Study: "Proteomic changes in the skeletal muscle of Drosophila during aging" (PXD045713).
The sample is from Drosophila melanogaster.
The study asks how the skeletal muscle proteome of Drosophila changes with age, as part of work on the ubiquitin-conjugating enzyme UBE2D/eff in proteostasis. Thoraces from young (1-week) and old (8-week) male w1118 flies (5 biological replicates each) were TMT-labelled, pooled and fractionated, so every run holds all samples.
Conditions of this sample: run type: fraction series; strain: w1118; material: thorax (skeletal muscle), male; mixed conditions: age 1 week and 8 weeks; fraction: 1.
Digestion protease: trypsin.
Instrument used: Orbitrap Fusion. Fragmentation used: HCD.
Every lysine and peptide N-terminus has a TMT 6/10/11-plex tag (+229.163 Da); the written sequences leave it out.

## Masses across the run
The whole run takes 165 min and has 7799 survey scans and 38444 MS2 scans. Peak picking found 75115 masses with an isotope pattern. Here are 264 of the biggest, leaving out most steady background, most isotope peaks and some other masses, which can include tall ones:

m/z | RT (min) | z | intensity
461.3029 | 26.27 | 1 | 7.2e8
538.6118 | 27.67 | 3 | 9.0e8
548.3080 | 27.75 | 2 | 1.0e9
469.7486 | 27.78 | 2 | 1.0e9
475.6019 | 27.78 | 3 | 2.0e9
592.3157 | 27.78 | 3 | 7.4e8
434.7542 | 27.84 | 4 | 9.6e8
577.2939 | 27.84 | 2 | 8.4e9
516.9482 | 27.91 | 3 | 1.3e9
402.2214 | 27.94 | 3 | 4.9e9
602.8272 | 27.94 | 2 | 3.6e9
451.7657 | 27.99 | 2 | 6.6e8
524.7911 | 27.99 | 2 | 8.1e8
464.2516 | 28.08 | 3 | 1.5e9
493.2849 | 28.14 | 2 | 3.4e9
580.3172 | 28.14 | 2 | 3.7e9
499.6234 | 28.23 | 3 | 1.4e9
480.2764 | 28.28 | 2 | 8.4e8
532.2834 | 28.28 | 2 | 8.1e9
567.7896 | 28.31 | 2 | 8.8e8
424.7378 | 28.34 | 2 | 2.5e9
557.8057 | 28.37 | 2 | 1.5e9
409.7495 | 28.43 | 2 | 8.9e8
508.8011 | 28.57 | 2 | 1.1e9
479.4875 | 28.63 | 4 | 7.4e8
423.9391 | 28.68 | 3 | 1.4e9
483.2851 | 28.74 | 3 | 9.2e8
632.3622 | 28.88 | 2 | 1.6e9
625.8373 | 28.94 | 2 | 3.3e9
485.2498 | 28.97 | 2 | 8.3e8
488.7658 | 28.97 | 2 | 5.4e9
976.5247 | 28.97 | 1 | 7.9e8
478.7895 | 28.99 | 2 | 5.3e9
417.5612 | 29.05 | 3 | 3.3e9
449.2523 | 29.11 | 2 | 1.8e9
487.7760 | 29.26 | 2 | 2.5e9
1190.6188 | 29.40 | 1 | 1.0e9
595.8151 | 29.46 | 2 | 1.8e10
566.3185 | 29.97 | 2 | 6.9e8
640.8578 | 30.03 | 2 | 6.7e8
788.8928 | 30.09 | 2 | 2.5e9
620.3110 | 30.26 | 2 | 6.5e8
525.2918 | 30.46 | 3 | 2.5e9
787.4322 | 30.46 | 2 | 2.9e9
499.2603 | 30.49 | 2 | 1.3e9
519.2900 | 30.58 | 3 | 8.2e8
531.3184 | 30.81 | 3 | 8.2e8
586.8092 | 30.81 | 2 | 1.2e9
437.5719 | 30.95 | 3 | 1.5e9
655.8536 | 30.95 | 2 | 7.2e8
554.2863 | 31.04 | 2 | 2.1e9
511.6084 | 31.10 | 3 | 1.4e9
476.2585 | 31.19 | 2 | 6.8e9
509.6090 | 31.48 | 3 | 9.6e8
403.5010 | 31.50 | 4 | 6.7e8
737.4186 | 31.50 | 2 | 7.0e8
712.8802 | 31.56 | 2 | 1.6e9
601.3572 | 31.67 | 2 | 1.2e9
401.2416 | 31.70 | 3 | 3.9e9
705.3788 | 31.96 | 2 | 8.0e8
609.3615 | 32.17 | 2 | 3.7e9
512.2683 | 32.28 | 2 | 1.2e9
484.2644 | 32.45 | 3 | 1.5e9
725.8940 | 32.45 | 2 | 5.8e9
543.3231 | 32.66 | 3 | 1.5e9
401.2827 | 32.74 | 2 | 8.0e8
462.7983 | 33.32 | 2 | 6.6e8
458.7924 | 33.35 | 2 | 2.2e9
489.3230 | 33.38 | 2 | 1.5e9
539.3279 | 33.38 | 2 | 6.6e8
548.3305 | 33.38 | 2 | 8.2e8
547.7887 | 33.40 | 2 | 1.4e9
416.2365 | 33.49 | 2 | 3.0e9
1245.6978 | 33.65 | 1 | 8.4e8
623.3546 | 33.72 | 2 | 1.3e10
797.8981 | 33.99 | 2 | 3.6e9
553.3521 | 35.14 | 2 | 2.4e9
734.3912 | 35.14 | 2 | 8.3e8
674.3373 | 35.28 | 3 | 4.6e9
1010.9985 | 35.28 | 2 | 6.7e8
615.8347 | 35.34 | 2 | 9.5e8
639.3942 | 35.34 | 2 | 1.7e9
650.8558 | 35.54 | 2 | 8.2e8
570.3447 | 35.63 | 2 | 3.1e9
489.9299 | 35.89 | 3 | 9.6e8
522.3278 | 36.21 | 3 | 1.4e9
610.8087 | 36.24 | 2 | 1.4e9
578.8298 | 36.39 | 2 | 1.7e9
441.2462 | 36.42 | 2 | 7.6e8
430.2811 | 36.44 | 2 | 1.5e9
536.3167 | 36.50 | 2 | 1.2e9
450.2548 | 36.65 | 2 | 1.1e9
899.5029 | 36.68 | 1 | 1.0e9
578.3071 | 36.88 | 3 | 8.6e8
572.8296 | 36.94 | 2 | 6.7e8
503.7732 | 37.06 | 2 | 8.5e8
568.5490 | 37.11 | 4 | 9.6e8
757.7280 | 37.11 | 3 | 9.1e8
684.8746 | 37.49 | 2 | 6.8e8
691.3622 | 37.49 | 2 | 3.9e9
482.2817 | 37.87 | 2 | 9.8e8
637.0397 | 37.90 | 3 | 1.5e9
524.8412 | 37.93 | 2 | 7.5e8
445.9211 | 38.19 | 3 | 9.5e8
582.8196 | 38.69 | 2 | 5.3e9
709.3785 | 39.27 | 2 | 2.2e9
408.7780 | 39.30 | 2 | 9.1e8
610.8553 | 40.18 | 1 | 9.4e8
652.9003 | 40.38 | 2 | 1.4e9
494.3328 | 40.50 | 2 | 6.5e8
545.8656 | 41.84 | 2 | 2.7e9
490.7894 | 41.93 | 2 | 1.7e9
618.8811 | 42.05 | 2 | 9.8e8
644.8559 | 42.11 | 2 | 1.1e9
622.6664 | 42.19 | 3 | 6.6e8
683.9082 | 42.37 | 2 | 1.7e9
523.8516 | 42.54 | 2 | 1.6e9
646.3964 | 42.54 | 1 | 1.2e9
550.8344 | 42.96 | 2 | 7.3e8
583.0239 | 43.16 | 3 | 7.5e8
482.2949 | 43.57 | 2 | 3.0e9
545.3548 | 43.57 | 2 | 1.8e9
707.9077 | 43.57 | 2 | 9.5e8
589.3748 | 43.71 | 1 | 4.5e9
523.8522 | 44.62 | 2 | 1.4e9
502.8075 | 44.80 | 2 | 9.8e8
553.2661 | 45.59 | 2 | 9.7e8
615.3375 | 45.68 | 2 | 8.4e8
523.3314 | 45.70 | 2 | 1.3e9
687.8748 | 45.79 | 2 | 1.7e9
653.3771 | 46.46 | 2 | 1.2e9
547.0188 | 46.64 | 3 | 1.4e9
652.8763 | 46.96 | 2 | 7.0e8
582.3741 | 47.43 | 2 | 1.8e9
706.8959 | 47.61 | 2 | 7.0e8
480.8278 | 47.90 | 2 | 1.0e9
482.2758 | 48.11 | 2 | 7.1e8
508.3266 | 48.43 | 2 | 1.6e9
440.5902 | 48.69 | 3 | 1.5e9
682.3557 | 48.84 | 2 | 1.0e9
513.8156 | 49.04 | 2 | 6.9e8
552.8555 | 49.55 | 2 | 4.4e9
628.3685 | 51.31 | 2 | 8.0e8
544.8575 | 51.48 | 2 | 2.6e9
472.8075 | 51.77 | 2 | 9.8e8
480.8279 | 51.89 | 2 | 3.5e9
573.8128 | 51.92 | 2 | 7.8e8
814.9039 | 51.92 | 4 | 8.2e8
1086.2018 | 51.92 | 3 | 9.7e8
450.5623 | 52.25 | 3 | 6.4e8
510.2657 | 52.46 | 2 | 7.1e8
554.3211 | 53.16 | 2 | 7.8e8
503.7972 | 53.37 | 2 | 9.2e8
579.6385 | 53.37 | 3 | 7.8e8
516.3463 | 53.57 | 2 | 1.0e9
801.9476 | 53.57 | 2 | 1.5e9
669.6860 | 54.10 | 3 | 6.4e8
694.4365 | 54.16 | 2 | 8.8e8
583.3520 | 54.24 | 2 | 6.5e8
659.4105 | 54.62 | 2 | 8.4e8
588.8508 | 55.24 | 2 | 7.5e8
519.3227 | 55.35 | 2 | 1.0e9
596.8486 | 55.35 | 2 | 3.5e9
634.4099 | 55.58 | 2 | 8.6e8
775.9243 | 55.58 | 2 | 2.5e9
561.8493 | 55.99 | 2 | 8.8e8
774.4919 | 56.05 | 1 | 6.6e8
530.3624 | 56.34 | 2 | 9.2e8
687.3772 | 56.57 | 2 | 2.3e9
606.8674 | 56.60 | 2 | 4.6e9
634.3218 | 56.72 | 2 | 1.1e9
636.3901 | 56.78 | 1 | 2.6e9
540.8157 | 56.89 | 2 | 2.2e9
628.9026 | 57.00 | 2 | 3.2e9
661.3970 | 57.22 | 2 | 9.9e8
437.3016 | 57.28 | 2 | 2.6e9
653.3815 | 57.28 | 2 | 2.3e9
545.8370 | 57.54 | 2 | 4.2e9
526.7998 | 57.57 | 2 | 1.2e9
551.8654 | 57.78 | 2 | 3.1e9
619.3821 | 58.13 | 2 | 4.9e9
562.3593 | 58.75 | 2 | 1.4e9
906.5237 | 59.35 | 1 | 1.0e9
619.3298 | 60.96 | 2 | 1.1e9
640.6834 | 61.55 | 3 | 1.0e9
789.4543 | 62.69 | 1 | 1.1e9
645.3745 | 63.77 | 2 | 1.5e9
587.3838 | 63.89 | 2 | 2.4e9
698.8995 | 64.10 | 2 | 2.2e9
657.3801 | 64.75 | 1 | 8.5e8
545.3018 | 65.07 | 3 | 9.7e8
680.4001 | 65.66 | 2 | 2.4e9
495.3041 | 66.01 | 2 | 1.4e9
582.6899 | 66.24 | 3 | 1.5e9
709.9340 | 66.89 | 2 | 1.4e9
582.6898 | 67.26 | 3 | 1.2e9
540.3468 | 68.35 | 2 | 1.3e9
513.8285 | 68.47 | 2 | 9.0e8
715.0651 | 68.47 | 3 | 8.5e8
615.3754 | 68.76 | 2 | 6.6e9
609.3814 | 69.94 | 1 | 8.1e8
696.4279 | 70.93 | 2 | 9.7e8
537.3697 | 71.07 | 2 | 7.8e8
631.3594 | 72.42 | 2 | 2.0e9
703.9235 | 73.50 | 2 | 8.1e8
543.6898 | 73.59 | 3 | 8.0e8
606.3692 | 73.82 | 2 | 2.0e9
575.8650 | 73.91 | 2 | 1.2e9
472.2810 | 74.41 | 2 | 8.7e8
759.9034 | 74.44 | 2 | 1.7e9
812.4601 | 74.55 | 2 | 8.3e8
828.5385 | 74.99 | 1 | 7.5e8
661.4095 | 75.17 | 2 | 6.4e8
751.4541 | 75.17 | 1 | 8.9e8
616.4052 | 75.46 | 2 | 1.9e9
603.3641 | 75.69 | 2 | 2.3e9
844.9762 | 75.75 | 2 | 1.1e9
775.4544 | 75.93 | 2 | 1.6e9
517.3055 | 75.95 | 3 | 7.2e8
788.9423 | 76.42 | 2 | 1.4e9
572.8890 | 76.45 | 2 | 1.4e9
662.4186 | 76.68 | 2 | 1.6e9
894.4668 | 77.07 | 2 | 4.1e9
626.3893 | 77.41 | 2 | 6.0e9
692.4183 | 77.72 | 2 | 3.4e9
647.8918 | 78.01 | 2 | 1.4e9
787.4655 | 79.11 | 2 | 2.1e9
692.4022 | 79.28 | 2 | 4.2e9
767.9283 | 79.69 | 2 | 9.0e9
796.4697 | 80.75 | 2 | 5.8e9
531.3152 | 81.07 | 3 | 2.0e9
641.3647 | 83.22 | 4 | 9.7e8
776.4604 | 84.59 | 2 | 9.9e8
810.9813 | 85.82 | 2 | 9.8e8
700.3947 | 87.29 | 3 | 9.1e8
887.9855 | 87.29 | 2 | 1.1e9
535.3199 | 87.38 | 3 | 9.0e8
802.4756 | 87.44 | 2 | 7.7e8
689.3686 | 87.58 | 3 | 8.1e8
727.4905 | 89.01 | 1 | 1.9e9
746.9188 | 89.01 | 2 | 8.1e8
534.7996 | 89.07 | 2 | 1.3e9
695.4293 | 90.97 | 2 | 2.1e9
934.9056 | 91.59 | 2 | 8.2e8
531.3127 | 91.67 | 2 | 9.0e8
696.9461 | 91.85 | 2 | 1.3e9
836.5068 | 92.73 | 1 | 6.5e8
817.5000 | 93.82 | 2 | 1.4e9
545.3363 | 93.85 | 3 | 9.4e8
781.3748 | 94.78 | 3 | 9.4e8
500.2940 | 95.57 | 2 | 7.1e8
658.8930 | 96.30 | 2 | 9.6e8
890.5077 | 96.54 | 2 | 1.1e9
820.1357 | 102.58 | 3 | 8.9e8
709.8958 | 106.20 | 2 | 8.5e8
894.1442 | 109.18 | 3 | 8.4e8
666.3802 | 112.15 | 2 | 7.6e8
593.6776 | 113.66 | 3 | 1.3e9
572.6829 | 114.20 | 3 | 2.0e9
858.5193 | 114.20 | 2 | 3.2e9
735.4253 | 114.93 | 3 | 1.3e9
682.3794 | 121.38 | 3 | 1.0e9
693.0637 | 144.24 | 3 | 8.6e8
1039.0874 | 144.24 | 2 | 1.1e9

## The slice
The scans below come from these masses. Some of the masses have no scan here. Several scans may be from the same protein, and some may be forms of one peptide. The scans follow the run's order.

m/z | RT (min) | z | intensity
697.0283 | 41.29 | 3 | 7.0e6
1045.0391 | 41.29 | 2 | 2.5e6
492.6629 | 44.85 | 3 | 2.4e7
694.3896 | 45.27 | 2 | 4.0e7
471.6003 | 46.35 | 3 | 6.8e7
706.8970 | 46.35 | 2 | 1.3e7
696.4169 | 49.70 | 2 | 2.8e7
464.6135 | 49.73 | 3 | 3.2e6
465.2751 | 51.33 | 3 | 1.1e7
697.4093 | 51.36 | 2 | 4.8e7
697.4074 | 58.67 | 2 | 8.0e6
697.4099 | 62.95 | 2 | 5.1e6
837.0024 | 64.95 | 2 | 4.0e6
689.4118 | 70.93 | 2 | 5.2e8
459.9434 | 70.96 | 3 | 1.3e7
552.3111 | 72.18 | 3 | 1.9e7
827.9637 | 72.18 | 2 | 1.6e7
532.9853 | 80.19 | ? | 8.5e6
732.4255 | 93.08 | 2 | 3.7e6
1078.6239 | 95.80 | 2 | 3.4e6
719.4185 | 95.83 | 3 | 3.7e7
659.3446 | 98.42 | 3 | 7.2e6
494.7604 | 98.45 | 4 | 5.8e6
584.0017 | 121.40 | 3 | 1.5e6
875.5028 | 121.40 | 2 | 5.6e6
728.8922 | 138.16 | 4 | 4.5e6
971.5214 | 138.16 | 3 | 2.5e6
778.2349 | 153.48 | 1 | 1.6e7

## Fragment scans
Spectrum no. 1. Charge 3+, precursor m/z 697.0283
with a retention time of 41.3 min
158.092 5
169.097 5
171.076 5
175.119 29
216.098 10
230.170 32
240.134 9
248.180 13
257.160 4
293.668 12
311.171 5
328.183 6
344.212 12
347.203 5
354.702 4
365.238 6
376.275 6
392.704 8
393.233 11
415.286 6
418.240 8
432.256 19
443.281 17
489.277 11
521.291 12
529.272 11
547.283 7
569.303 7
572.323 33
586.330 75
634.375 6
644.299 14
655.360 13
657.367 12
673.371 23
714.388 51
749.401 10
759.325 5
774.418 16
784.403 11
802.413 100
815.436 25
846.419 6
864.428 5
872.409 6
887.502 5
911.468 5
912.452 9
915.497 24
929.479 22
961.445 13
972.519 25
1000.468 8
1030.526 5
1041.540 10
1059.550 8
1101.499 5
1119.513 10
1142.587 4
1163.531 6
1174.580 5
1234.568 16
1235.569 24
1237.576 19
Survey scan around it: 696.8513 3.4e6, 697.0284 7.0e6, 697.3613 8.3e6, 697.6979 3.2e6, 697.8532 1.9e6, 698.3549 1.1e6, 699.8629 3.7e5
Peak assignments: y1-NH3 = 158.092 | int AP = 169.097 | y1 = 175.119 | int TN = 216.098 | cleaved tag = 230.170 | int APA = 240.134 | y6^2 = 293.668 | int APAA = 311.171 | b1 = 344.212 | y3 = 347.203 | a2 = 415.286 | y4 = 418.240 | b2 = 443.281 | y5 = 489.277 | y6-NH3 = 569.303 | b3 = 572.323 | y6 = 586.330 | b4-H2O = 655.360 | y7 = 657.367 | b4 = 673.371 | y8 = 714.388 | a5 = 774.418 | b5-H2O = 784.403 | b5 = 802.413 | y9 = 815.436 | y18-H2O^2 = 864.428 | a6 = 887.502 | y10-H2O = 911.468 | y10-NH3 = 912.452 | b6 = 915.497 | y10 = 929.479 | b7 = 972.519 | y11 = 1030.526 | b8-H2O = 1041.540 | b8 = 1059.550 | b9-H2O = 1142.587 | y13 = 1174.580
Top candidate: NVETELGSTNTGAPAAATR
Conf.: 99%
Protein: Insulator su(Hw) mRNA adaptor, isoform B (Isha, A8DYK5)

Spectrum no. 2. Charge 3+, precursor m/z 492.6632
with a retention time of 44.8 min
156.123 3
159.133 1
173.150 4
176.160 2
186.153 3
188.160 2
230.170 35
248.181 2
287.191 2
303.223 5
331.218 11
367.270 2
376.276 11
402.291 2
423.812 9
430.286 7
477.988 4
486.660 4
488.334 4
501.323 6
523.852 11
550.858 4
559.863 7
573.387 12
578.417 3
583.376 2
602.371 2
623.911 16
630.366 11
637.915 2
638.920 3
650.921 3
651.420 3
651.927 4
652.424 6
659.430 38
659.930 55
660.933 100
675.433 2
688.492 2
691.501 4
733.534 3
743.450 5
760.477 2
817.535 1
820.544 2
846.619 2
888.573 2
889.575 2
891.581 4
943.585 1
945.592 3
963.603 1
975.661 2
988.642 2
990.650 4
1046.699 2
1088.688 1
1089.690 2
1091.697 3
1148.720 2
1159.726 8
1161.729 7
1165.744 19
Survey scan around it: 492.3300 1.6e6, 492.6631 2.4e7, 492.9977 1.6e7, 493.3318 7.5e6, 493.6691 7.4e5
Peak assignments: cleaved tag = 230.170 | a1 = 303.223 | b1 = 331.218 | y2^2 = 367.270 | y1 = 376.276 | a2 = 402.291 | y3^2 = 423.812 | b2 = 430.286 | precursor-H2O^3 = 486.660 | y4^2 = 488.334 | b3 = 501.323 | y5^2 = 523.852 | b6^2 = 550.858 | y6^2 = 573.387 | a4 = 602.371 | b4 = 630.366 | y2 = 733.534 | b5 = 743.450 | y3 = 846.619 | y4 = 975.661 | y5 = 1046.699
Top candidate: TVAELKK
Conf.: 99%
Protein: Protein disulfide-isomerase (Q9TWZ1)

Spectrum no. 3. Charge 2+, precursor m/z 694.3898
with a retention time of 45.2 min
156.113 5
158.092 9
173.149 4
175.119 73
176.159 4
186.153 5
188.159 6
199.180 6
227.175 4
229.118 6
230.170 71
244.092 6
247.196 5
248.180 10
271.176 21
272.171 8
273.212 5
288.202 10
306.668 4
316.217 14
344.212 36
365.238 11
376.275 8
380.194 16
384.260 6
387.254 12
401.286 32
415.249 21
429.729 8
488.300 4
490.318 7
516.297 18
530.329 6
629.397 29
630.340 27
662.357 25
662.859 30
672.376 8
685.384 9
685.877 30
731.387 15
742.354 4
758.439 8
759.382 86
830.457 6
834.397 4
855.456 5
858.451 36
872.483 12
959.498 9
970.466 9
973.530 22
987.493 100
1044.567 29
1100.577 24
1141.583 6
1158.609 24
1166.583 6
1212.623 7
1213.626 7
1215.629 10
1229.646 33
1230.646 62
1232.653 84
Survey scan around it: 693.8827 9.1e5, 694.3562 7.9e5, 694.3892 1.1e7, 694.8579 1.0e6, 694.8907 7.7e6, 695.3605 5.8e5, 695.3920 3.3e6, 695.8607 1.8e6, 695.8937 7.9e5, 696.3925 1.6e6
Peak assignments: y1-NH3 = 158.092 | y1 = 175.119 | int II-CO = 199.180 | int II = 227.175 | int EV = 229.118 | cleaved tag = 230.170 | int NE = 244.092 | y2-NH3 = 271.176 | y2 = 288.202 | a1 = 316.217 | b1 = 344.212 | y3-NH3 = 384.260 | a2 = 387.254 | y3 = 401.286 | b2 = 415.249 | a3 = 488.300 | b3 = 516.297 | y4 = 530.329 | y5 = 629.397 | b4 = 630.340 | precursor-H2O^2 = 685.384 | precursor-NH3^2 = 685.877 | a5 = 731.387 | b5-NH3 = 742.354 | y6 = 758.439 | b5 = 759.382 | a6 = 830.457 | y7-NH3 = 855.456 | b6 = 858.451 | y7 = 872.483 | a7 = 959.498 | b7-NH3 = 970.466 | y8 = 973.530 | b7 = 987.493 | y9 = 1044.567 | b8 = 1100.577
Top candidate: NATNEVEIIR
Conf.: 99%
Protein: Protein still life, isoform SIF type 1 (sif, P91621)

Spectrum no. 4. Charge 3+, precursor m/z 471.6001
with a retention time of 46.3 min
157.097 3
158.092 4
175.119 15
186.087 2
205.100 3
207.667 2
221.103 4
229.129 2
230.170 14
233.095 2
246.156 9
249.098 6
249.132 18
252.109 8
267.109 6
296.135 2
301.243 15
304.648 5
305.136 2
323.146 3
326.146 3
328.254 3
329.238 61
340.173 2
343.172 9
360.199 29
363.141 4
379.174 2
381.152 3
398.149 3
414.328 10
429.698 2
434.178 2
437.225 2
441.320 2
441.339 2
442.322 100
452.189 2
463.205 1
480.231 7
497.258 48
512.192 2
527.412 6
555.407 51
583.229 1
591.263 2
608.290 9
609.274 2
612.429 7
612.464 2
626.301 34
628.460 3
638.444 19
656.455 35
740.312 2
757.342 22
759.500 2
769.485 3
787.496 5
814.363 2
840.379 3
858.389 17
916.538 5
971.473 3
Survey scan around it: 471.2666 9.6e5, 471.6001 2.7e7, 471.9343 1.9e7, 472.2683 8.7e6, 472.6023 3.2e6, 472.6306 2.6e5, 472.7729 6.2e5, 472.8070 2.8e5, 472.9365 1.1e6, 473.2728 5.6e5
Peak assignments: y1-NH3 = 158.092 | y1 = 175.119 | int NA = 186.087 | int TM-CO = 205.100 | y2-NH3 = 229.129 | cleaved tag = 230.170 | int TM = 233.095 | y2 = 246.156 | int EH-H2O = 249.098 | y4^2 = 249.132 | int HN = 252.109 | int EH = 267.109 | a1 = 301.243 | y5-H2O^2 = 304.648 | int HNA = 323.146 | b1 = 329.238 | y3-NH3 = 343.172 | y3 = 360.199 | int EHN-H2O = 363.141 | y6^2 = 379.174 | int EHN = 381.152 | int MEH = 398.149 | a2 = 414.328 | y7^2 = 429.698 | b2 = 442.322 | int EHNA = 452.189 | y4-NH3 = 480.231 | y4 = 497.258 | int MEHN = 512.192 | a3 = 527.412 | b3 = 555.407 | y5-H2O = 608.290 | y5-NH3 = 609.274 | y5 = 626.301 | a4 = 628.460 | b4-H2O = 638.444 | b4 = 656.455 | y6-NH3 = 740.312 | y6 = 757.342 | a5 = 759.500 | b5-H2O = 769.485 | b5 = 787.496 | y7-H2O = 840.379 | y7 = 858.389 | b6 = 916.538 | y8 = 971.473
Top candidate: VIITMEHNAR
Conf.: 99%
Protein: Succinyl-CoA:3-ketoacid-coenzyme A transferase, mitochondrial (Scot, Q9W058)

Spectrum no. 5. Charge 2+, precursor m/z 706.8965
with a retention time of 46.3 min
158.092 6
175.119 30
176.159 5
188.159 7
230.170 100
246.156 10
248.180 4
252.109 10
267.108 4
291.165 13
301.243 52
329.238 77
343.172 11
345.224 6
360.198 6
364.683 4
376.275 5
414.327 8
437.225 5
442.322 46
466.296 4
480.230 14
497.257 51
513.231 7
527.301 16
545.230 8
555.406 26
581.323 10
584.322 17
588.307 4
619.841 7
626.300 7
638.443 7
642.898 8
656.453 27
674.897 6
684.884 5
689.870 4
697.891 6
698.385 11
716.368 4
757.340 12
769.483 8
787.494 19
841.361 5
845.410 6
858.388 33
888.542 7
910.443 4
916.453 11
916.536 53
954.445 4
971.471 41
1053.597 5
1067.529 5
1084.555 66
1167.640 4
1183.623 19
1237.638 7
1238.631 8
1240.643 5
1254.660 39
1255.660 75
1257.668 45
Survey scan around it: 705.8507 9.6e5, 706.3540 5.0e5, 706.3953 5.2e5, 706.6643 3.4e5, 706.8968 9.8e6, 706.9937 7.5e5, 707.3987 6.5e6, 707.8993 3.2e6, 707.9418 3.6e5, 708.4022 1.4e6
Same neutral mass as scan 4, in a different charge state and at about the same time. Recurring here: that scan's y1, y2, y3, y4, y5, y6, y7 and y8.
Peak assignments: y1-NH3 = 158.092 | y1 = 175.119 | cleaved tag = 230.170 | y2 = 246.156 | int HN = 252.109 | int EH = 267.108 | a1 = 301.243 | b1 = 329.238 | y3-NH3 = 343.172 | y3 = 360.198 | a2 = 414.327 | b2 = 442.322 | y4-NH3 = 480.230 | y4 = 497.257 | b7^2 = 527.301 | b3 = 555.406 | b8^2 = 584.322 | b9^2 = 619.841 | y5 = 626.300 | b4-H2O = 638.443 | b4 = 656.453 | precursor-H2O^2 = 697.891 | precursor-NH3^2 = 698.385 | y6 = 757.340 | b5-H2O = 769.483 | b5 = 787.494 | y7-NH3 = 841.361 | y7 = 858.388 | a6 = 888.542 | b6 = 916.536 | y8-NH3 = 954.445 | y8 = 971.471 | b7 = 1053.597 | y9-NH3 = 1067.529 | y9 = 1084.555 | b8 = 1167.640
Top candidate: VIITMEHNAR
Conf.: 99%
Protein: Succinyl-CoA:3-ketoacid-coenzyme A transferase, mitochondrial (Scot, Q9W058)

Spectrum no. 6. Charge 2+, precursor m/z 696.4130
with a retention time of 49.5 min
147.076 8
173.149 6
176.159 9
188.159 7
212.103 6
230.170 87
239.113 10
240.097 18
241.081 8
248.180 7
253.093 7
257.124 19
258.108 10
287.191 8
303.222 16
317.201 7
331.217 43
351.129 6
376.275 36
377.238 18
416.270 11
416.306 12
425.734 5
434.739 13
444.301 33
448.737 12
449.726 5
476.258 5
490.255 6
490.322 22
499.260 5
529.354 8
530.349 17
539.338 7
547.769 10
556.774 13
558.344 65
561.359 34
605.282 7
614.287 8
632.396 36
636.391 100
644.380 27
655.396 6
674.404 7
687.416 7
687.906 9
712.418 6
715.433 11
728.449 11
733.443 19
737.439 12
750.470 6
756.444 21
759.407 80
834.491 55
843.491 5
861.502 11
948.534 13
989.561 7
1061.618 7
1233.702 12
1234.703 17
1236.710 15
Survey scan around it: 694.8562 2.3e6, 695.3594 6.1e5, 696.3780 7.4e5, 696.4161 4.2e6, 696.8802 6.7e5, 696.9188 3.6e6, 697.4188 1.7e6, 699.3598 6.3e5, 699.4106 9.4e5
Peak assignments: int NP = 212.103 | cleaved tag = 230.170 | a1 = 303.222 | b1 = 331.217 | y1 = 376.275 | a2 = 416.306 | b2 = 444.301 | a3 = 530.349 | y2 = 539.338 | b3 = 558.344 | y3 = 636.391 | b4 = 655.396 | precursor-H2O^2 = 687.416 | precursor-NH3^2 = 687.906 | a5 = 728.449 | y4 = 737.439 | b5 = 756.444 | y5 = 834.491 | y6 = 948.534 | y7 = 1061.618
Top candidate: TLNPTPYK
Conf.: 90%
Protein: Nicotinate phosphoribosyltransferase (Naprt, Q9VQX4)

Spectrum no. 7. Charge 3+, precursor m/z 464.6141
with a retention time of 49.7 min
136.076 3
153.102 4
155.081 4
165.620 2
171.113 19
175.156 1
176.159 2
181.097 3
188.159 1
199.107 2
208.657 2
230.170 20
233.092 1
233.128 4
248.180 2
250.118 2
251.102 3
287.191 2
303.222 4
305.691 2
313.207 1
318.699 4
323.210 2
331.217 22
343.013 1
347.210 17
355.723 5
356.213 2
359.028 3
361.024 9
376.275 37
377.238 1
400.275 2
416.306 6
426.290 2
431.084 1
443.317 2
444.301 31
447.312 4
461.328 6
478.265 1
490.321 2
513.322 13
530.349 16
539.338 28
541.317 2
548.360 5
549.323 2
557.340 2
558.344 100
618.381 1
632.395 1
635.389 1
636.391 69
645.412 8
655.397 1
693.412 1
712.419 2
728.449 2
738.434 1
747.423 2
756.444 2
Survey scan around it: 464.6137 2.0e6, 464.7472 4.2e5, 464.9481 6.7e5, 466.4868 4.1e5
Same neutral mass as scan 6, in a different charge state and at about the same time. Recurring here: that scan's b1, b2, b3, b4, b5, y1, y2 and y3.
Peak assignments: immonium Y = 136.076 | int PT-CO = 171.113 | int PT-H2O = 181.097 | int PT = 199.107 | cleaved tag = 230.170 | a1 = 303.222 | y3^2 = 318.699 | b1 = 331.217 | y1 = 376.275 | a2 = 416.306 | b2-H2O = 426.290 | b2 = 444.301 | a3 = 530.349 | y2 = 539.338 | b3-NH3 = 541.317 | b3 = 558.344 | y3-H2O = 618.381 | y3 = 636.391 | b4 = 655.397 | a5 = 728.449 | b5-H2O = 738.434 | b5 = 756.444
Top candidate: TLNPTPYK
Conf.: 99%
Protein: Nicotinate phosphoribosyltransferase (Naprt, Q9VQX4)

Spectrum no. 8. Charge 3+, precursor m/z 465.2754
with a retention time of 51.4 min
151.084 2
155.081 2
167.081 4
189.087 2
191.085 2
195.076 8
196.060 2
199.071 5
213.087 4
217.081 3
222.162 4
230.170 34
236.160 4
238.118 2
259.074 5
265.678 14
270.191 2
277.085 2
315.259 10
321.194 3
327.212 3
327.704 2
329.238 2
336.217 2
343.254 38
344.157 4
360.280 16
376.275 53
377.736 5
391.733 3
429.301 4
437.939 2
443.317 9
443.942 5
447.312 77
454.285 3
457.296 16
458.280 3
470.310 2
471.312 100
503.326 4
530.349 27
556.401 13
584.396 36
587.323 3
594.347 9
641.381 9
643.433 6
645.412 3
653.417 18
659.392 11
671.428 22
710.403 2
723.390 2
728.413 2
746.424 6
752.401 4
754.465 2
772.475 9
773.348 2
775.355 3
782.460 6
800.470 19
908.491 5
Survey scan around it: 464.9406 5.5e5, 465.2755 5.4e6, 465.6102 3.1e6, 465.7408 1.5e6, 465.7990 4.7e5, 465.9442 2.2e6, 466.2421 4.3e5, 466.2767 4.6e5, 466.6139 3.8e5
Peak assignments: int SE-CO = 189.087 | int SE-H2O = 199.071 | int SE = 217.081 | cleaved tag = 230.170 | int EM(+15.99)-H2O = 259.074 | int EM(+15.99) = 277.085 | a1 = 315.259 | b1 = 343.254 | y1 = 376.275 | y2-H2O = 429.301 | a2 = 443.317 | precursor-CH4SO^3 = 443.942 | y2 = 447.312 | b2-NH3 = 454.285 | b2 = 471.312 | y3-CH4SO = 530.349 | a3 = 556.401 | b3 = 584.396 | y3 = 594.347 | a4 = 643.433 | b4-H2O = 653.417 | y4-CH4SO = 659.392 | b4 = 671.428 | y4 = 723.390 | y5-CH4SO = 746.424 | a5 = 772.475 | b5-H2O = 782.460 | b5 = 800.470
Top candidate: LQLSEM(+15.99)AK
Conf.: 99%
Protein: Calbindin-32 (Cbp53E, P41044)

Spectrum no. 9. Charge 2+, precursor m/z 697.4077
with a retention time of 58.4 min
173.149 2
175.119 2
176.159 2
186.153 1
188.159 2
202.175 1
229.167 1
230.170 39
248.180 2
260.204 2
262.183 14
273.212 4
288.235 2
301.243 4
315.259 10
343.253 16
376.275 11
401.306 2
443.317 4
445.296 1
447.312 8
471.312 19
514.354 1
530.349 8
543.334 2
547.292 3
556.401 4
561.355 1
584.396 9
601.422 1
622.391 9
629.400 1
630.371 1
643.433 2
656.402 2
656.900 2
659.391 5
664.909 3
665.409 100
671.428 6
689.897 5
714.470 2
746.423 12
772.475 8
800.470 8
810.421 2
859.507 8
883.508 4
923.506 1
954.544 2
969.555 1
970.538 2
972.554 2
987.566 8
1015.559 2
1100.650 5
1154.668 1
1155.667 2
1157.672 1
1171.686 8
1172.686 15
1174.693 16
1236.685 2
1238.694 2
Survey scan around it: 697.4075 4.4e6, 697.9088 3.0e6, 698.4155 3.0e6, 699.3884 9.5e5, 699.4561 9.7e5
The same neutral mass as scan 8, in a different charge state, but 7 min later. The peaks in common include that scan's b1, b2, b3, b4, b5, y1 and y2.
Peak assignments: cleaved tag = 230.170 | a1 = 315.259 | b1 = 343.253 | y1 = 376.275 | a2 = 443.317 | y2 = 447.312 | b2 = 471.312 | y3-CH4SO = 530.349 | a3 = 556.401 | b3 = 584.396 | a4 = 643.433 | y4-CH4SO = 659.391 | precursor-CH4SO^2 = 665.409 | b4 = 671.428 | y5-CH4SO = 746.423 | a5 = 772.475 | b5 = 800.470 | y5 = 810.421 | y6-CH4SO = 859.507 | b6-CH4SO = 883.508 | y6 = 923.506 | b7-CH4SO = 954.544 | y7-CH4SO = 987.566
Top candidate: LQLSEM(+15.99)AK
Conf.: 99%
Protein: Calbindin-32 (Cbp53E, P41044)

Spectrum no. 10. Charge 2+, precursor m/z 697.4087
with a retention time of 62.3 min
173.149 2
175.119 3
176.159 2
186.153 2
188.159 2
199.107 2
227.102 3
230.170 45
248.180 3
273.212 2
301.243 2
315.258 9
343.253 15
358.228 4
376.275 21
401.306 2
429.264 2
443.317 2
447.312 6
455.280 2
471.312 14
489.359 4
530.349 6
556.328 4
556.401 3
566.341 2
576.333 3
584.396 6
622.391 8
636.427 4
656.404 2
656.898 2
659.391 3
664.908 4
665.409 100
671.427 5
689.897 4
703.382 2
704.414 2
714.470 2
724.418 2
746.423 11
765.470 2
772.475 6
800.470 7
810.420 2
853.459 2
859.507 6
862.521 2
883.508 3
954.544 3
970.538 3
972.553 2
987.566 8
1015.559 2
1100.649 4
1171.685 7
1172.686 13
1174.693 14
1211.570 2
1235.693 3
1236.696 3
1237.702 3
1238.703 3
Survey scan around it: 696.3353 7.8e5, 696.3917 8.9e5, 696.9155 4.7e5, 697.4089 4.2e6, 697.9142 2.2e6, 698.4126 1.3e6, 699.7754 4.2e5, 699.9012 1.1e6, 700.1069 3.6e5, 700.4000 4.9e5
The same neutral mass as scan 8, at another charge, but 11 min later. Recurring here: scan 8's b1, b2, b3, b4, b5, y1 and y2.
Peak assignments: cleaved tag = 230.170 | a1 = 315.258 | b1 = 343.253 | y1 = 376.275 | a2 = 443.317 | y2 = 447.312 | b2 = 471.312 | y3-CH4SO = 530.349 | a3 = 556.401 | y3-H2O = 576.333 | b3 = 584.396 | y4-CH4SO = 659.391 | precursor-CH4SO^2 = 665.409 | b4 = 671.427 | y5-CH4SO = 746.423 | a5 = 772.475 | b5 = 800.470 | y5 = 810.420 | y6-CH4SO = 859.507 | b6-CH4SO = 883.508 | b7-CH4SO = 954.544 | y7-CH4SO = 987.566
Top candidate: LQLSEM(+15.99)AK
Conf.: 99%
Protein: Calbindin-32 (Cbp53E, P41044)

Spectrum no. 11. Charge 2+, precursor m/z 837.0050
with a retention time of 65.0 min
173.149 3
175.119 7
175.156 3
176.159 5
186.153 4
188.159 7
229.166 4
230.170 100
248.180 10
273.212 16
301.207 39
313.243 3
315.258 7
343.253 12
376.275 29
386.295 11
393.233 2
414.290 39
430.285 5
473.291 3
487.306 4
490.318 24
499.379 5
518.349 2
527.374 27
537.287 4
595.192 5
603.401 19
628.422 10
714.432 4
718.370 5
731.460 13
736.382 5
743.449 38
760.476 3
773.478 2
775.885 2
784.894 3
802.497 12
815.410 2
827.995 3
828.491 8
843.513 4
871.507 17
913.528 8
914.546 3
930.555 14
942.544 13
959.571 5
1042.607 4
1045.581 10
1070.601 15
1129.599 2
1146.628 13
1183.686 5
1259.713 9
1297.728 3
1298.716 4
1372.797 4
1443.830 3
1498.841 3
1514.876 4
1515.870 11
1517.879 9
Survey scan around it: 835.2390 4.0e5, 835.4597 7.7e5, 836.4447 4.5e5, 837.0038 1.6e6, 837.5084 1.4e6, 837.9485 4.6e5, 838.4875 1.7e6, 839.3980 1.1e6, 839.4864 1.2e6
Peak assignments: cleaved tag = 230.170 | a1 = 273.212 | b1 = 301.207 | y1 = 376.275 | a2 = 386.295 | b2 = 414.290 | y2-NH3 = 473.291 | y2 = 490.318 | a3 = 499.379 | b3 = 527.374 | y3 = 603.401 | b4 = 628.422 | y4-NH3 = 714.432 | y4 = 731.460 | b5 = 743.449 | y5 = 802.497 | precursor-H2O^2 = 827.995 | precursor-NH3^2 = 828.491 | a6 = 843.513 | b6 = 871.507 | y6-NH3 = 913.528 | a7 = 914.546 | y6 = 930.555 | b7 = 942.544 | a8 = 1042.607 | y7 = 1045.581 | b8 = 1070.601 | y8-NH3 = 1129.599 | y8 = 1146.628 | b9 = 1183.686 | y9 = 1259.713 | b10 = 1297.728 | y10 = 1372.797
Top candidate: ALLTDQAQLNK
Conf.: 99%
Protein: DENN domain-containing protein Crag (Crag, Q9W3D3)

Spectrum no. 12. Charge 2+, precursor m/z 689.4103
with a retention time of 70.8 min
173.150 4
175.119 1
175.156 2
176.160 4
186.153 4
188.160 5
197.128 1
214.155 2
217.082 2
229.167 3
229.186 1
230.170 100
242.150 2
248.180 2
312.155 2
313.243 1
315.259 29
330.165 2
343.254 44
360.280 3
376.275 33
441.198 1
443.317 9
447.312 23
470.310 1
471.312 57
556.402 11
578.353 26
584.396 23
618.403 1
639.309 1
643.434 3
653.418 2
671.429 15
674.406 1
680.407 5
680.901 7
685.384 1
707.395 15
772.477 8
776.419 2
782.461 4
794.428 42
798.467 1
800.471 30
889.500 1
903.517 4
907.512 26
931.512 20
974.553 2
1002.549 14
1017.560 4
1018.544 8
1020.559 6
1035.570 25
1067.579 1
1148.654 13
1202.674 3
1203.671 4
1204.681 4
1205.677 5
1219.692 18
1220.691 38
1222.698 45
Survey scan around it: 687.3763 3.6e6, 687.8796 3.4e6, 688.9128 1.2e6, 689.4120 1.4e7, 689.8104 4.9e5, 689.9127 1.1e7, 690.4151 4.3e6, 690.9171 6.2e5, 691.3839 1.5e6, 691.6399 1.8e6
Compared with scan 9, this peptide measures about 15.99 Da lighter. Shared peaks include scan 9's b1, b2, b3, b4, b5, y1 and y2. Moved by the same mass: scan 9's y5 to 794.428, y6 to 907.512.
Peak assignments: int QL-CO = 214.155 | int SE = 217.082 | cleaved tag = 230.170 | int QL = 242.150 | int LSE-H2O = 312.155 | a1 = 315.259 | int LSE = 330.165 | b1 = 343.254 | y1 = 376.275 | a2 = 443.317 | y2 = 447.312 | b2 = 471.312 | a3 = 556.402 | y3 = 578.353 | b3 = 584.396 | a4 = 643.434 | b4-H2O = 653.418 | b4 = 671.429 | precursor-H2O^2 = 680.407 | precursor-NH3^2 = 680.901 | y4 = 707.395 | a5 = 772.477 | y5-H2O = 776.419 | b5-H2O = 782.461 | y5 = 794.428 | b5 = 800.471 | y6-H2O = 889.500 | a6 = 903.517 | y6 = 907.512 | b6 = 931.512 | a7 = 974.553 | b7 = 1002.549 | y7-H2O = 1017.560 | y7-NH3 = 1018.544 | y7 = 1035.570
Top candidate: LQLSEMAK
Conf.: 99%
Protein: Calbindin-32 (Cbp53E, P41044)

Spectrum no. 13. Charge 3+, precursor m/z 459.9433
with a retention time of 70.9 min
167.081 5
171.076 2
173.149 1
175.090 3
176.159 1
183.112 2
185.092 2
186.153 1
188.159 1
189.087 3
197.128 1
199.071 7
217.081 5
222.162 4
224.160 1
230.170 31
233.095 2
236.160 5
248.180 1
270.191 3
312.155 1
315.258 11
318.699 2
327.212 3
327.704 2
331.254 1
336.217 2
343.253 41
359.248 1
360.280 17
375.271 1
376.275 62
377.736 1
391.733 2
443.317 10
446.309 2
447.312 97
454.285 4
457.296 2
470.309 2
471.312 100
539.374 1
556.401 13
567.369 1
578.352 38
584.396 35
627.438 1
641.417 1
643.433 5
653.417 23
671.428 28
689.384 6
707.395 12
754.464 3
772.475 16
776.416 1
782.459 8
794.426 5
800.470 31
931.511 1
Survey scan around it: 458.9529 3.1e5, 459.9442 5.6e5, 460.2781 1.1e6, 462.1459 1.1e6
The same neutral mass as scan 12, in a different charge state and at about the same time. Shared peaks include scan 12's b4, b5, b6, y1, y2, y3, y4 and y5.
Peak assignments: int SE-CO = 189.087 | int SE-H2O = 199.071 | int SE = 217.081 | y2^2 = 224.160 | cleaved tag = 230.170 | a1 = 315.258 | b1 = 343.253 | y1-NH3 = 359.248 | y1 = 376.275 | a2 = 443.317 | y2 = 447.312 | b2-NH3 = 454.285 | b2 = 471.312 | a3 = 556.401 | b3-NH3 = 567.369 | y3 = 578.352 | b3 = 584.396 | a4 = 643.433 | b4-H2O = 653.417 | b4 = 671.428 | y4-H2O = 689.384 | y4 = 707.395 | a5 = 772.475 | y5-H2O = 776.416 | b5-H2O = 782.459 | y5 = 794.426 | b5 = 800.470 | b6 = 931.511
Top candidate: LQLSEMAK
Conf.: 99%
Protein: Calbindin-32 (Cbp53E, P41044)

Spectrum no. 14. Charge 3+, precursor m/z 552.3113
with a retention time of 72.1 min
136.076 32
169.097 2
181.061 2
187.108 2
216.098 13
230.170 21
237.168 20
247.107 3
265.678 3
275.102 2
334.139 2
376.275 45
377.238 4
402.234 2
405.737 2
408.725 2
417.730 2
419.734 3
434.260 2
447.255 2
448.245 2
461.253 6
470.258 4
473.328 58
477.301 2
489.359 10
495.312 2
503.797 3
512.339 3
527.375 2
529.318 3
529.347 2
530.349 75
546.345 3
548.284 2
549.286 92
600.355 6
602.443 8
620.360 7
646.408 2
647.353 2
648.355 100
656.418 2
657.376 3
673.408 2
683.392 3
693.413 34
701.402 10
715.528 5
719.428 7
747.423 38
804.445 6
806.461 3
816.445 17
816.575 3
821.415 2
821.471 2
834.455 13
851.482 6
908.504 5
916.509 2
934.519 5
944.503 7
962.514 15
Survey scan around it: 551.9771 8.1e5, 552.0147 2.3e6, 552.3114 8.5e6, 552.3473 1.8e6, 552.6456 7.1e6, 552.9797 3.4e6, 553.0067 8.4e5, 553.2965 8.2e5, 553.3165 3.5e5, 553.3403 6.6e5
Peak assignments: immonium Y = 136.076 | int VS-H2O = 169.097 | int VS = 187.108 | int SQ = 216.098 | cleaved tag = 230.170 | y2^2 = 237.168 | y3^2 = 265.678 | y1 = 376.275 | b1 = 377.238 | b2 = 434.260 | y2 = 473.328 | y3-H2O = 512.339 | y3 = 530.349 | b3 = 549.286 | a4 = 620.360 | b4 = 648.355 | y4 = 693.413 | a5 = 719.428 | b5 = 747.423 | y5-NH3 = 804.445 | a6 = 806.461 | b6-H2O = 816.445 | y5 = 821.471 | b6 = 834.455 | y6 = 908.504 | a7 = 934.519 | b7-H2O = 944.503 | b7 = 962.514
Top candidate: FGDVVSQYGPK
Conf.: 99%
Protein: Probable 26S proteasome non-ATPase regulatory subunit 3 (Rpn3, P25161)
Probable co-eluting peptide: ELGATHTLLLK, 3+, precursor 552.01. Ions: y2 = 489.359 | b3 = 529.318 | b4 = 600.355 | y3 = 602.443 | b5 = 701.402 | y4 = 715.528 | y5 = 816.575

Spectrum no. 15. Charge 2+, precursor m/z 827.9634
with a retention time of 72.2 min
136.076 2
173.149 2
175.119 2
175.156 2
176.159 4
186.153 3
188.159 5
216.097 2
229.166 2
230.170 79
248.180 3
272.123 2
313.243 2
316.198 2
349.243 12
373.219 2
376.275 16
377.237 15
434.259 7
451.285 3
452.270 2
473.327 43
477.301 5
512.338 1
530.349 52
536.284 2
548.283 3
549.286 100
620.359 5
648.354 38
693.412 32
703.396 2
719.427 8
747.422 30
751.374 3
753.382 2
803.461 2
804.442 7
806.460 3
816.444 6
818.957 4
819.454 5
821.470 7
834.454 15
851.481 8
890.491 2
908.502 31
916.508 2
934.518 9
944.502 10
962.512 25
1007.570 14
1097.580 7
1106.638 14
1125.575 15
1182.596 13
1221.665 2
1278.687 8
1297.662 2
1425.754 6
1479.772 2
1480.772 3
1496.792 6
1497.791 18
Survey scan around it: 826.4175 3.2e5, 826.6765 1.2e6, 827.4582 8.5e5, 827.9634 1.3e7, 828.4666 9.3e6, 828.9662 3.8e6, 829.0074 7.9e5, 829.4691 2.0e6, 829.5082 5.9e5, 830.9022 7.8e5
Same neutral mass as scan 14, at another charge and at about the same time. Recurring here: that scan's b6, b7, y1, y2, y3, y4, y5 and y6.
Peak assignments: immonium Y = 136.076 | int SQ = 216.097 | cleaved tag = 230.170 | int GDV = 272.123 | a1 = 349.243 | y1 = 376.275 | b1 = 377.237 | b2 = 434.259 | y2 = 473.327 | y3-H2O = 512.338 | y3 = 530.349 | b3 = 549.286 | a4 = 620.359 | b4 = 648.354 | y4 = 693.412 | a5 = 719.427 | b5 = 747.422 | y5-NH3 = 804.442 | a6 = 806.460 | b6-H2O = 816.444 | precursor-H2O^2 = 818.957 | precursor-NH3^2 = 819.454 | y5 = 821.470 | b6 = 834.454 | y6-H2O = 890.491 | y6 = 908.502 | a7 = 934.518 | b7-H2O = 944.502 | b7 = 962.512 | y7 = 1007.570 | a8 = 1097.580 | y8 = 1106.638 | b8 = 1125.575 | b9 = 1182.596 | y9 = 1221.665 | y10 = 1278.687
Top candidate: FGDVVSQYGPK
Conf.: 99%
Protein: Probable 26S proteasome non-ATPase regulatory subunit 3 (Rpn3, P25161)

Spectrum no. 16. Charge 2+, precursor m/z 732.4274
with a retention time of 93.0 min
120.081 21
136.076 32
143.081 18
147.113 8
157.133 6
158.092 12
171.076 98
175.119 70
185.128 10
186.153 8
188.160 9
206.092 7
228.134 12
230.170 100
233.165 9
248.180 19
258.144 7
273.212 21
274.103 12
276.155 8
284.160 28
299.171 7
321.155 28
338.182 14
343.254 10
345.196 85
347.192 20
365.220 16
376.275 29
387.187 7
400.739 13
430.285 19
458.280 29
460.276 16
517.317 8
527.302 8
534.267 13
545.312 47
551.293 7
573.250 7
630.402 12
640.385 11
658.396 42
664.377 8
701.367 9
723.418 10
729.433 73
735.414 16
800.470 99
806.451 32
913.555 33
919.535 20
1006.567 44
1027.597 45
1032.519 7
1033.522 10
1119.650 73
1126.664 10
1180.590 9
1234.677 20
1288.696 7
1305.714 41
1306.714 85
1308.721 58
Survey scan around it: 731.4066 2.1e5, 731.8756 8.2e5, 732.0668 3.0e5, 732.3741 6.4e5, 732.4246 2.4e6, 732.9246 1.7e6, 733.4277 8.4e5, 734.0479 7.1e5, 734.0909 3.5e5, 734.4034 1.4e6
Peak assignments: immonium Y = 136.076 | int AA = 143.081 | int IA-CO = 157.133 | y1-NH3 = 158.092 | y1 = 175.119 | int IA = 185.128 | int LN = 228.134 | cleaved tag = 230.170 | int ALN = 299.171 | y2-NH3 = 321.155 | y2 = 338.182 | b1 = 345.196 | a2 = 430.285 | b2 = 458.280 | y8^2 = 460.276 | a3 = 517.317 | b3-H2O = 527.302 | y4-NH3 = 534.267 | b3 = 545.312 | y4 = 551.293 | a4 = 630.402 | b4-H2O = 640.385 | b4 = 658.396 | y5 = 664.377 | precursor-H2O^2 = 723.418 | b5 = 729.433 | y6 = 735.414 | b6 = 800.470 | y7 = 806.451 | b7 = 913.555 | y8 = 919.535 | y9 = 1006.567 | b8 = 1027.597 | y10 = 1119.650 | b9 = 1126.664
Top candidate: DLSIAALNVYR
Conf.: 99%
Protein: tRNA (guanine(26)-N(2))-dimethyltransferase (Trm1, Q9VK89)

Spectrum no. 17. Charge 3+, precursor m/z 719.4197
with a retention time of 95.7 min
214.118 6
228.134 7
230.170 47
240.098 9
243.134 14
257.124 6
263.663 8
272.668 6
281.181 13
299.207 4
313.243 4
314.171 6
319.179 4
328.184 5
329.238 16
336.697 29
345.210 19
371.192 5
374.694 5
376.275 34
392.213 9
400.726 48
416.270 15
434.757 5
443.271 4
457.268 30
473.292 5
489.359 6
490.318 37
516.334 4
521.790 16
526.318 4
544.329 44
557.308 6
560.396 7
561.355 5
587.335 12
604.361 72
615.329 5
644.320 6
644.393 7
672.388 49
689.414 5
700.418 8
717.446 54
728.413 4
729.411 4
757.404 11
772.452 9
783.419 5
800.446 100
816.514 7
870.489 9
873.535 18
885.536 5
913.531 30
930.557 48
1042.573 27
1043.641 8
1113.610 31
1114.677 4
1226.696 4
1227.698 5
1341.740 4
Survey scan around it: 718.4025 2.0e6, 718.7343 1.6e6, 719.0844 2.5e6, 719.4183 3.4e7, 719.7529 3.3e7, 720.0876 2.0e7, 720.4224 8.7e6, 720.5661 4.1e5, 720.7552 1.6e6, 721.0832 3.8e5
Peak assignments: int GGV = 214.118 | int LN = 228.134 | cleaved tag = 230.170 | int IE = 243.134 | int QQ = 257.124 | int IEA = 314.171 | b1 = 329.238 | int QIE = 371.192 | y1 = 376.275 | b2 = 416.270 | y7-NH3^2 = 457.268 | y2-NH3 = 473.292 | y2 = 490.318 | a3 = 516.334 | b3-H2O = 526.318 | b3 = 544.329 | y3-NH3 = 587.335 | y3 = 604.361 | a4 = 644.393 | b4 = 672.388 | y4-NH3 = 700.418 | y4 = 717.446 | a5 = 772.452 | b5-NH3 = 783.419 | b5 = 800.446 | y5 = 816.514 | y6 = 873.535 | a6 = 885.536 | b6 = 913.531 | y7 = 930.557 | b7 = 1042.573 | y8 = 1043.641 | b8 = 1113.610 | y9 = 1114.677 | b9 = 1226.696 | b9 M+1 = 1227.698
Top candidate: VSQQQIEAIGGVLNNK
Conf.: 99%
Protein: Deoxyhypusine hydroxylase (nero, Q9V9U4)

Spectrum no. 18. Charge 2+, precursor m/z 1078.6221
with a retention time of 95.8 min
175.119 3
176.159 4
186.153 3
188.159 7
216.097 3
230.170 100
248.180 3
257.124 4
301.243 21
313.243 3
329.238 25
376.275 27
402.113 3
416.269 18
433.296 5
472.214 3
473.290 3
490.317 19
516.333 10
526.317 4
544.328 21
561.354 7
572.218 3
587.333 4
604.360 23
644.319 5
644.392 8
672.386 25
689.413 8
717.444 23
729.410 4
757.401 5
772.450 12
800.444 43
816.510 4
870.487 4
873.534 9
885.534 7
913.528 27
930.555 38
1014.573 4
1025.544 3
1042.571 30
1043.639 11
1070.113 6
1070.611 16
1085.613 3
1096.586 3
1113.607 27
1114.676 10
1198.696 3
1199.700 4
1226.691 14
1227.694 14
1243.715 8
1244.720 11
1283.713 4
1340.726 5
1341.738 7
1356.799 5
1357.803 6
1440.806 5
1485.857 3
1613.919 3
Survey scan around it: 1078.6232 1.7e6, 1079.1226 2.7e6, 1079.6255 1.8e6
Same neutral mass as scan 17, at another charge and at about the same time. Recurring here: that scan's y2, y3, y4, y5, y6, y7, y8 and y9.
Peak assignments: int SQ = 216.097 | cleaved tag = 230.170 | int QQ = 257.124 | a1 = 301.243 | b1 = 329.238 | y1 = 376.275 | b2 = 416.269 | int SQQQ = 472.214 | y2-NH3 = 473.290 | y2 = 490.317 | a3 = 516.333 | b3-H2O = 526.317 | b3 = 544.328 | y3-NH3 = 587.333 | y3 = 604.360 | a4 = 644.392 | b4 = 672.386 | y4 = 717.444 | a5 = 772.450 | b5 = 800.444 | y5 = 816.510 | y6 = 873.534 | a6 = 885.534 | b6 = 913.528 | y7 = 930.555 | a7 = 1014.573 | b7-NH3 = 1025.544 | b7 = 1042.571 | y8 = 1043.639 | precursor-NH3^2 = 1070.113 | a8 = 1085.613 | b8-NH3 = 1096.586 | b8 = 1113.607 | y9 = 1114.676 | a9 = 1198.696 | a9 M+1 = 1199.700 | b9 = 1226.691 | b9 M+1 = 1227.694 | y10 = 1243.715 | y10 M+1 = 1244.720 | b10 = 1283.713 | b11 = 1340.726 | b11 M+1 = 1341.738 | y11 = 1356.799 | y11 M+1 = 1357.803
Top candidate: VSQQQIEAIGGVLNNK
Conf.: 99%
Protein: Deoxyhypusine hydroxylase (nero, Q9V9U4)

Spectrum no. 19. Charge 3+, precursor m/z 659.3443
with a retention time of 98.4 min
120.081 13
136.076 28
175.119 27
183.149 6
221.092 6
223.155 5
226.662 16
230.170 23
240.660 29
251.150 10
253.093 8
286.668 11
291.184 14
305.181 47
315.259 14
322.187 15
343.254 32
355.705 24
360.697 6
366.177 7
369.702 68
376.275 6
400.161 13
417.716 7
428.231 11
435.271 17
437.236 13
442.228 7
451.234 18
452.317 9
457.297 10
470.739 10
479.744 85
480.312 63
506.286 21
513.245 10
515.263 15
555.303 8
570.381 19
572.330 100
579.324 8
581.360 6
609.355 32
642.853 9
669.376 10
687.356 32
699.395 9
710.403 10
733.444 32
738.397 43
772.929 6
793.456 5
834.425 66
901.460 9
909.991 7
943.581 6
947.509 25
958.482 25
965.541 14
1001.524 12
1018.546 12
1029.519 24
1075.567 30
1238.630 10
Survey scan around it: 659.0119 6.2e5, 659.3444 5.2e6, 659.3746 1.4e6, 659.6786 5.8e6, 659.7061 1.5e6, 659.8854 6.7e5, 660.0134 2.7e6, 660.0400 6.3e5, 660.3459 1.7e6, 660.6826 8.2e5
Peak assignments: immonium F = 120.081 | immonium Y = 136.076 | y1 = 175.119 | int YG = 221.092 | int HL-CO = 223.155 | cleaved tag = 230.170 | b2^2 = 240.660 | int HL = 251.150 | int DH = 253.093 | y4^2 = 286.668 | b3^2 = 305.181 | a1 = 315.259 | y2 = 322.187 | b1 = 343.254 | b4-H2O^2 = 360.697 | int DHL = 366.177 | b4^2 = 369.702 | int FDH = 400.161 | y6^2 = 417.716 | y3 = 435.271 | b5-H2O^2 = 442.228 | b5^2 = 451.234 | a2 = 452.317 | b6-H2O^2 = 470.739 | b6^2 = 479.744 | b2 = 480.312 | int IFDH = 513.245 | b7^2 = 515.263 | y4-NH3 = 555.303 | y4 = 572.330 | a3 = 581.360 | b3 = 609.355 | y5 = 687.356 | a4 = 710.403 | b4 = 738.397 | y6 = 834.425 | b5 = 901.460 | y7 = 947.509 | b6 = 958.482 | y8-NH3 = 1001.524 | y8 = 1018.546 | b7 = 1029.519 | y9 = 1075.567 | y10 = 1238.630
Top candidate: IHEEYGAIFDHLFR
Conf.: 99%
Protein: Protein still life, isoform SIF type 1 (sif, P91621)

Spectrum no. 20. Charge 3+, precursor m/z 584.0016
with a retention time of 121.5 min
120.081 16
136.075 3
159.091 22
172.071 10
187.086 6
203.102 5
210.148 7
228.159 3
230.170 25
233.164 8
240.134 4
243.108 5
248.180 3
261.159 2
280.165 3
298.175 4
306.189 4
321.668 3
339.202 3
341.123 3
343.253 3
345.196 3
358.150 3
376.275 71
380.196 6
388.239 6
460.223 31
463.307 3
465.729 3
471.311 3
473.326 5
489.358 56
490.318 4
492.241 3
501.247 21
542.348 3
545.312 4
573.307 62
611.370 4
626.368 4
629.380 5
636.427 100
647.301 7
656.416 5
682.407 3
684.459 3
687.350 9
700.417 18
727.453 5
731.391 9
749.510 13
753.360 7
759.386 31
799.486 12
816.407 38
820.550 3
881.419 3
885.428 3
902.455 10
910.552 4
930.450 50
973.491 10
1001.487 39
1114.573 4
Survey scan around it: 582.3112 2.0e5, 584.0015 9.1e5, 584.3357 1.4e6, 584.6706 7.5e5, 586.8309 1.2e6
Peak assignments: immonium F = 120.081 | immonium W = 159.091 | int GN = 172.071 | cleaved tag = 230.170 | int IF-CO = 233.164 | int GNA = 243.108 | int IF = 261.159 | b1 = 345.196 | int WGN = 358.150 | y1 = 376.275 | b2 = 460.223 | y2 = 489.358 | a3 = 545.312 | b3 = 573.307 | y3 = 636.427 | a4 = 731.391 | y4 = 749.510 | b4 = 759.386 | b5 = 816.407 | y5 = 820.550 | a6 = 902.455 | b6 = 930.450 | a7 = 973.491 | b7 = 1001.487 | b8 = 1114.573
Top candidate: DDLWGNAIFLK
Conf.: 99%
Protein: Kinesin-like protein unc-104 (unc-104, A1ZAJ2)

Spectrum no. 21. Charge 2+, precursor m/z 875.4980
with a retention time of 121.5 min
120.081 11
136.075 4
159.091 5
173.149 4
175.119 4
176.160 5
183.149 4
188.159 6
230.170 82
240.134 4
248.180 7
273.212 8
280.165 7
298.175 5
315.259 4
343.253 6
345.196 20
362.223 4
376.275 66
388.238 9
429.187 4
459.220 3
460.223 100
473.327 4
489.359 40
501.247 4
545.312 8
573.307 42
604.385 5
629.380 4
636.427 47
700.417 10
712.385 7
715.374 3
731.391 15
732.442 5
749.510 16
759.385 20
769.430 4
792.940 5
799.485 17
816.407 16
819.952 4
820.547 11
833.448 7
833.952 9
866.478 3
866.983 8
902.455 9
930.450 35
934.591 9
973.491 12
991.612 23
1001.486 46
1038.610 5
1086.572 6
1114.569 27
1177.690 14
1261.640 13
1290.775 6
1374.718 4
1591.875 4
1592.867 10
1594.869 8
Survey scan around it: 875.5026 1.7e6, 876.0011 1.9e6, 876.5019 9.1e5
The same neutral mass as scan 20, at another charge and at about the same time. Recurring here: that scan's b6, b7, b8, y1, y2, y3, y4 and y5.
Peak assignments: immonium F = 120.081 | immonium W = 159.091 | cleaved tag = 230.170 | b1 = 345.196 | y1 = 376.275 | int WGNA = 429.187 | b2 = 460.223 | y2 = 489.359 | a3 = 545.312 | b3 = 573.307 | y3 = 636.427 | a4 = 731.391 | y4 = 749.510 | b4 = 759.385 | b5 = 816.407 | y5 = 820.547 | precursor-NH3^2 = 866.983 | a6 = 902.455 | b6 = 930.450 | y6 = 934.591 | a7 = 973.491 | y7 = 991.612 | b7 = 1001.486 | a8 = 1086.572 | b8 = 1114.569 | y8 = 1177.690 | b9 = 1261.640 | y9 = 1290.775 | b10 = 1374.718
Top candidate: DDLWGNAIFLK
Conf.: 99%
Protein: Kinesin-like protein unc-104 (unc-104, A1ZAJ2)

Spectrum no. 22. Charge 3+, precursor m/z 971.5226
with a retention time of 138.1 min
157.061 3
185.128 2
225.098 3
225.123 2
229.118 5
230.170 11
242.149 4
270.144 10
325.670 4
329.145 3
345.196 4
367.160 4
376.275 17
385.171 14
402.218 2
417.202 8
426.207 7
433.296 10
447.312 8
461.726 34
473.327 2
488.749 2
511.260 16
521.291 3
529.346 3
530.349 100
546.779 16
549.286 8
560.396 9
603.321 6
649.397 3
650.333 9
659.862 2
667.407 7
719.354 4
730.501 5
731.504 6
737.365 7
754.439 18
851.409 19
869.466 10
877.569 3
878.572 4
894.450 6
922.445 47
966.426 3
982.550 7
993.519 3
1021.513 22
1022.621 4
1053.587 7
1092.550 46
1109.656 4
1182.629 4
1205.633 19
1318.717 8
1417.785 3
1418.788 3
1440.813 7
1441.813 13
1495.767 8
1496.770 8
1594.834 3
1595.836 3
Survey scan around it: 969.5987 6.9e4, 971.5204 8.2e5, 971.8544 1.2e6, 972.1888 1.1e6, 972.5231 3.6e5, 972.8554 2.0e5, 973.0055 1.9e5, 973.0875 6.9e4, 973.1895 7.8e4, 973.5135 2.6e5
Peak assignments: int AI = 185.128 | int SH = 225.098 | int LD = 229.118 | cleaved tag = 230.170 | int AVA = 242.149 | int AQE = 329.145 | b1 = 345.196 | y1 = 376.275 | b2 = 402.218 | y2 = 433.296 | a3 = 521.291 | y3 = 530.349 | b3 = 549.286 | y4-H2O = 649.397 | b4 = 650.333 | y4 = 667.407 | b5-H2O = 719.354 | b5 = 737.365 | y5 = 754.439 | b6 = 851.409 | y6 = 869.466 | a7 = 894.450 | b7 = 922.445 | y7 = 982.550 | a8 = 993.519 | b8 = 1021.513 | y8 = 1053.587 | b9 = 1092.550 | y9 = 1182.629 | b10 = 1205.633 | b11 = 1318.717 | b12 = 1417.785 | b12 M+1 = 1418.788 | y13 = 1495.767 | y13 M+1 = 1496.770 | y14 = 1594.834 | y14 M+1 = 1595.836
Top candidate: DGFTSNAVAILVGGAQEALDSHPGK
Conf.: 99%
Protein: Acyltransferase (Dmel\CG1941, Q7JYK2)

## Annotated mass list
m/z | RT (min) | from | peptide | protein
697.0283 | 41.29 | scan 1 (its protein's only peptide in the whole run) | NVETELGSTNTGAPAAATR | Isha (rests on one peptide)
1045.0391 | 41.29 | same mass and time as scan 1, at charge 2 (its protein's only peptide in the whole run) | NVETELGSTNTGAPAAATR | Isha (rests on one peptide)
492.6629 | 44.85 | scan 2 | TVAELKK | Protein disulfide-isomerase (Q9TWZ1)
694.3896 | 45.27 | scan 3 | NATNEVEIIR | sif
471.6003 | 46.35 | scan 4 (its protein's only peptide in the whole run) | VIITMEHNAR | Scot (rests on one peptide)
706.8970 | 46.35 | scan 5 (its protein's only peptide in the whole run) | VIITMEHNAR | Scot (rests on one peptide)
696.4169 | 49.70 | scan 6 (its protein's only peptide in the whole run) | TLNPTPYK | Naprt (rests on one peptide)
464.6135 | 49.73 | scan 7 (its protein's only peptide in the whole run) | TLNPTPYK | Naprt (rests on one peptide)
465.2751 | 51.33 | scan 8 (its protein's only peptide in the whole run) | LQLSEM(+15.99)AK | Cbp53E (rests on one peptide)
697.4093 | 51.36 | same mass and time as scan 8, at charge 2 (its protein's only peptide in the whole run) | LQLSEM(+15.99)AK | Cbp53E (rests on one peptide)
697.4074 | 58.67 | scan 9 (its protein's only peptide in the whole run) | LQLSEM(+15.99)AK | Cbp53E (rests on one peptide)
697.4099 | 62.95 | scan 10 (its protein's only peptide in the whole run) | LQLSEM(+15.99)AK | Cbp53E (rests on one peptide)
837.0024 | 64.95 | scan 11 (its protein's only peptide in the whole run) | ALLTDQAQLNK | Crag (rests on one peptide)
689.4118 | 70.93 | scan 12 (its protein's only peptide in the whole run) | LQLSEMAK | Cbp53E (rests on one peptide)
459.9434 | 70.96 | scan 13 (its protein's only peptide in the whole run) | LQLSEMAK | Cbp53E (rests on one peptide)
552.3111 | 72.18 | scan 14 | FGDVVSQYGPK | Rpn3
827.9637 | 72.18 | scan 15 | FGDVVSQYGPK | Rpn3
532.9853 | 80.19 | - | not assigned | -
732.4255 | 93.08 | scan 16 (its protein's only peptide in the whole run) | DLSIAALNVYR | Trm1 (rests on one peptide)
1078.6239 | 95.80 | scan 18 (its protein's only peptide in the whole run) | VSQQQIEAIGGVLNNK | nero (rests on one peptide)
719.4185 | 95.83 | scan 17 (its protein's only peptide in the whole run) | VSQQQIEAIGGVLNNK | nero (rests on one peptide)
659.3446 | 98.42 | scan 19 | IHEEYGAIFDHLFR | sif
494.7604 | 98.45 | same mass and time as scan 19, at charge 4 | IHEEYGAIFDHLFR | sif
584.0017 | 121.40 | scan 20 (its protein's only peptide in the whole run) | DDLWGNAIFLK | unc-104 (rests on one peptide)
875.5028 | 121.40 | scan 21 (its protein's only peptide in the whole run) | DDLWGNAIFLK | unc-104 (rests on one peptide)
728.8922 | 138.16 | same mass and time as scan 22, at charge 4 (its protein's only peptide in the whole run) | DGFTSNAVAILVGGAQEALDSHPGK | Acyltransferase (Q7JYK2) (rests on one peptide)
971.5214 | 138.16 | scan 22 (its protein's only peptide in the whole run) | DGFTSNAVAILVGGAQEALDSHPGK | Acyltransferase (Q7JYK2) (rests on one peptide)
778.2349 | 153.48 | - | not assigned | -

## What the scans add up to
- Scans 3 and 19: 2 peptides of Protein still life, isoform SIF type 1 (sif, P91621). These scans cover residues 1633-1646 and 1719-1728 of its 2072 residues.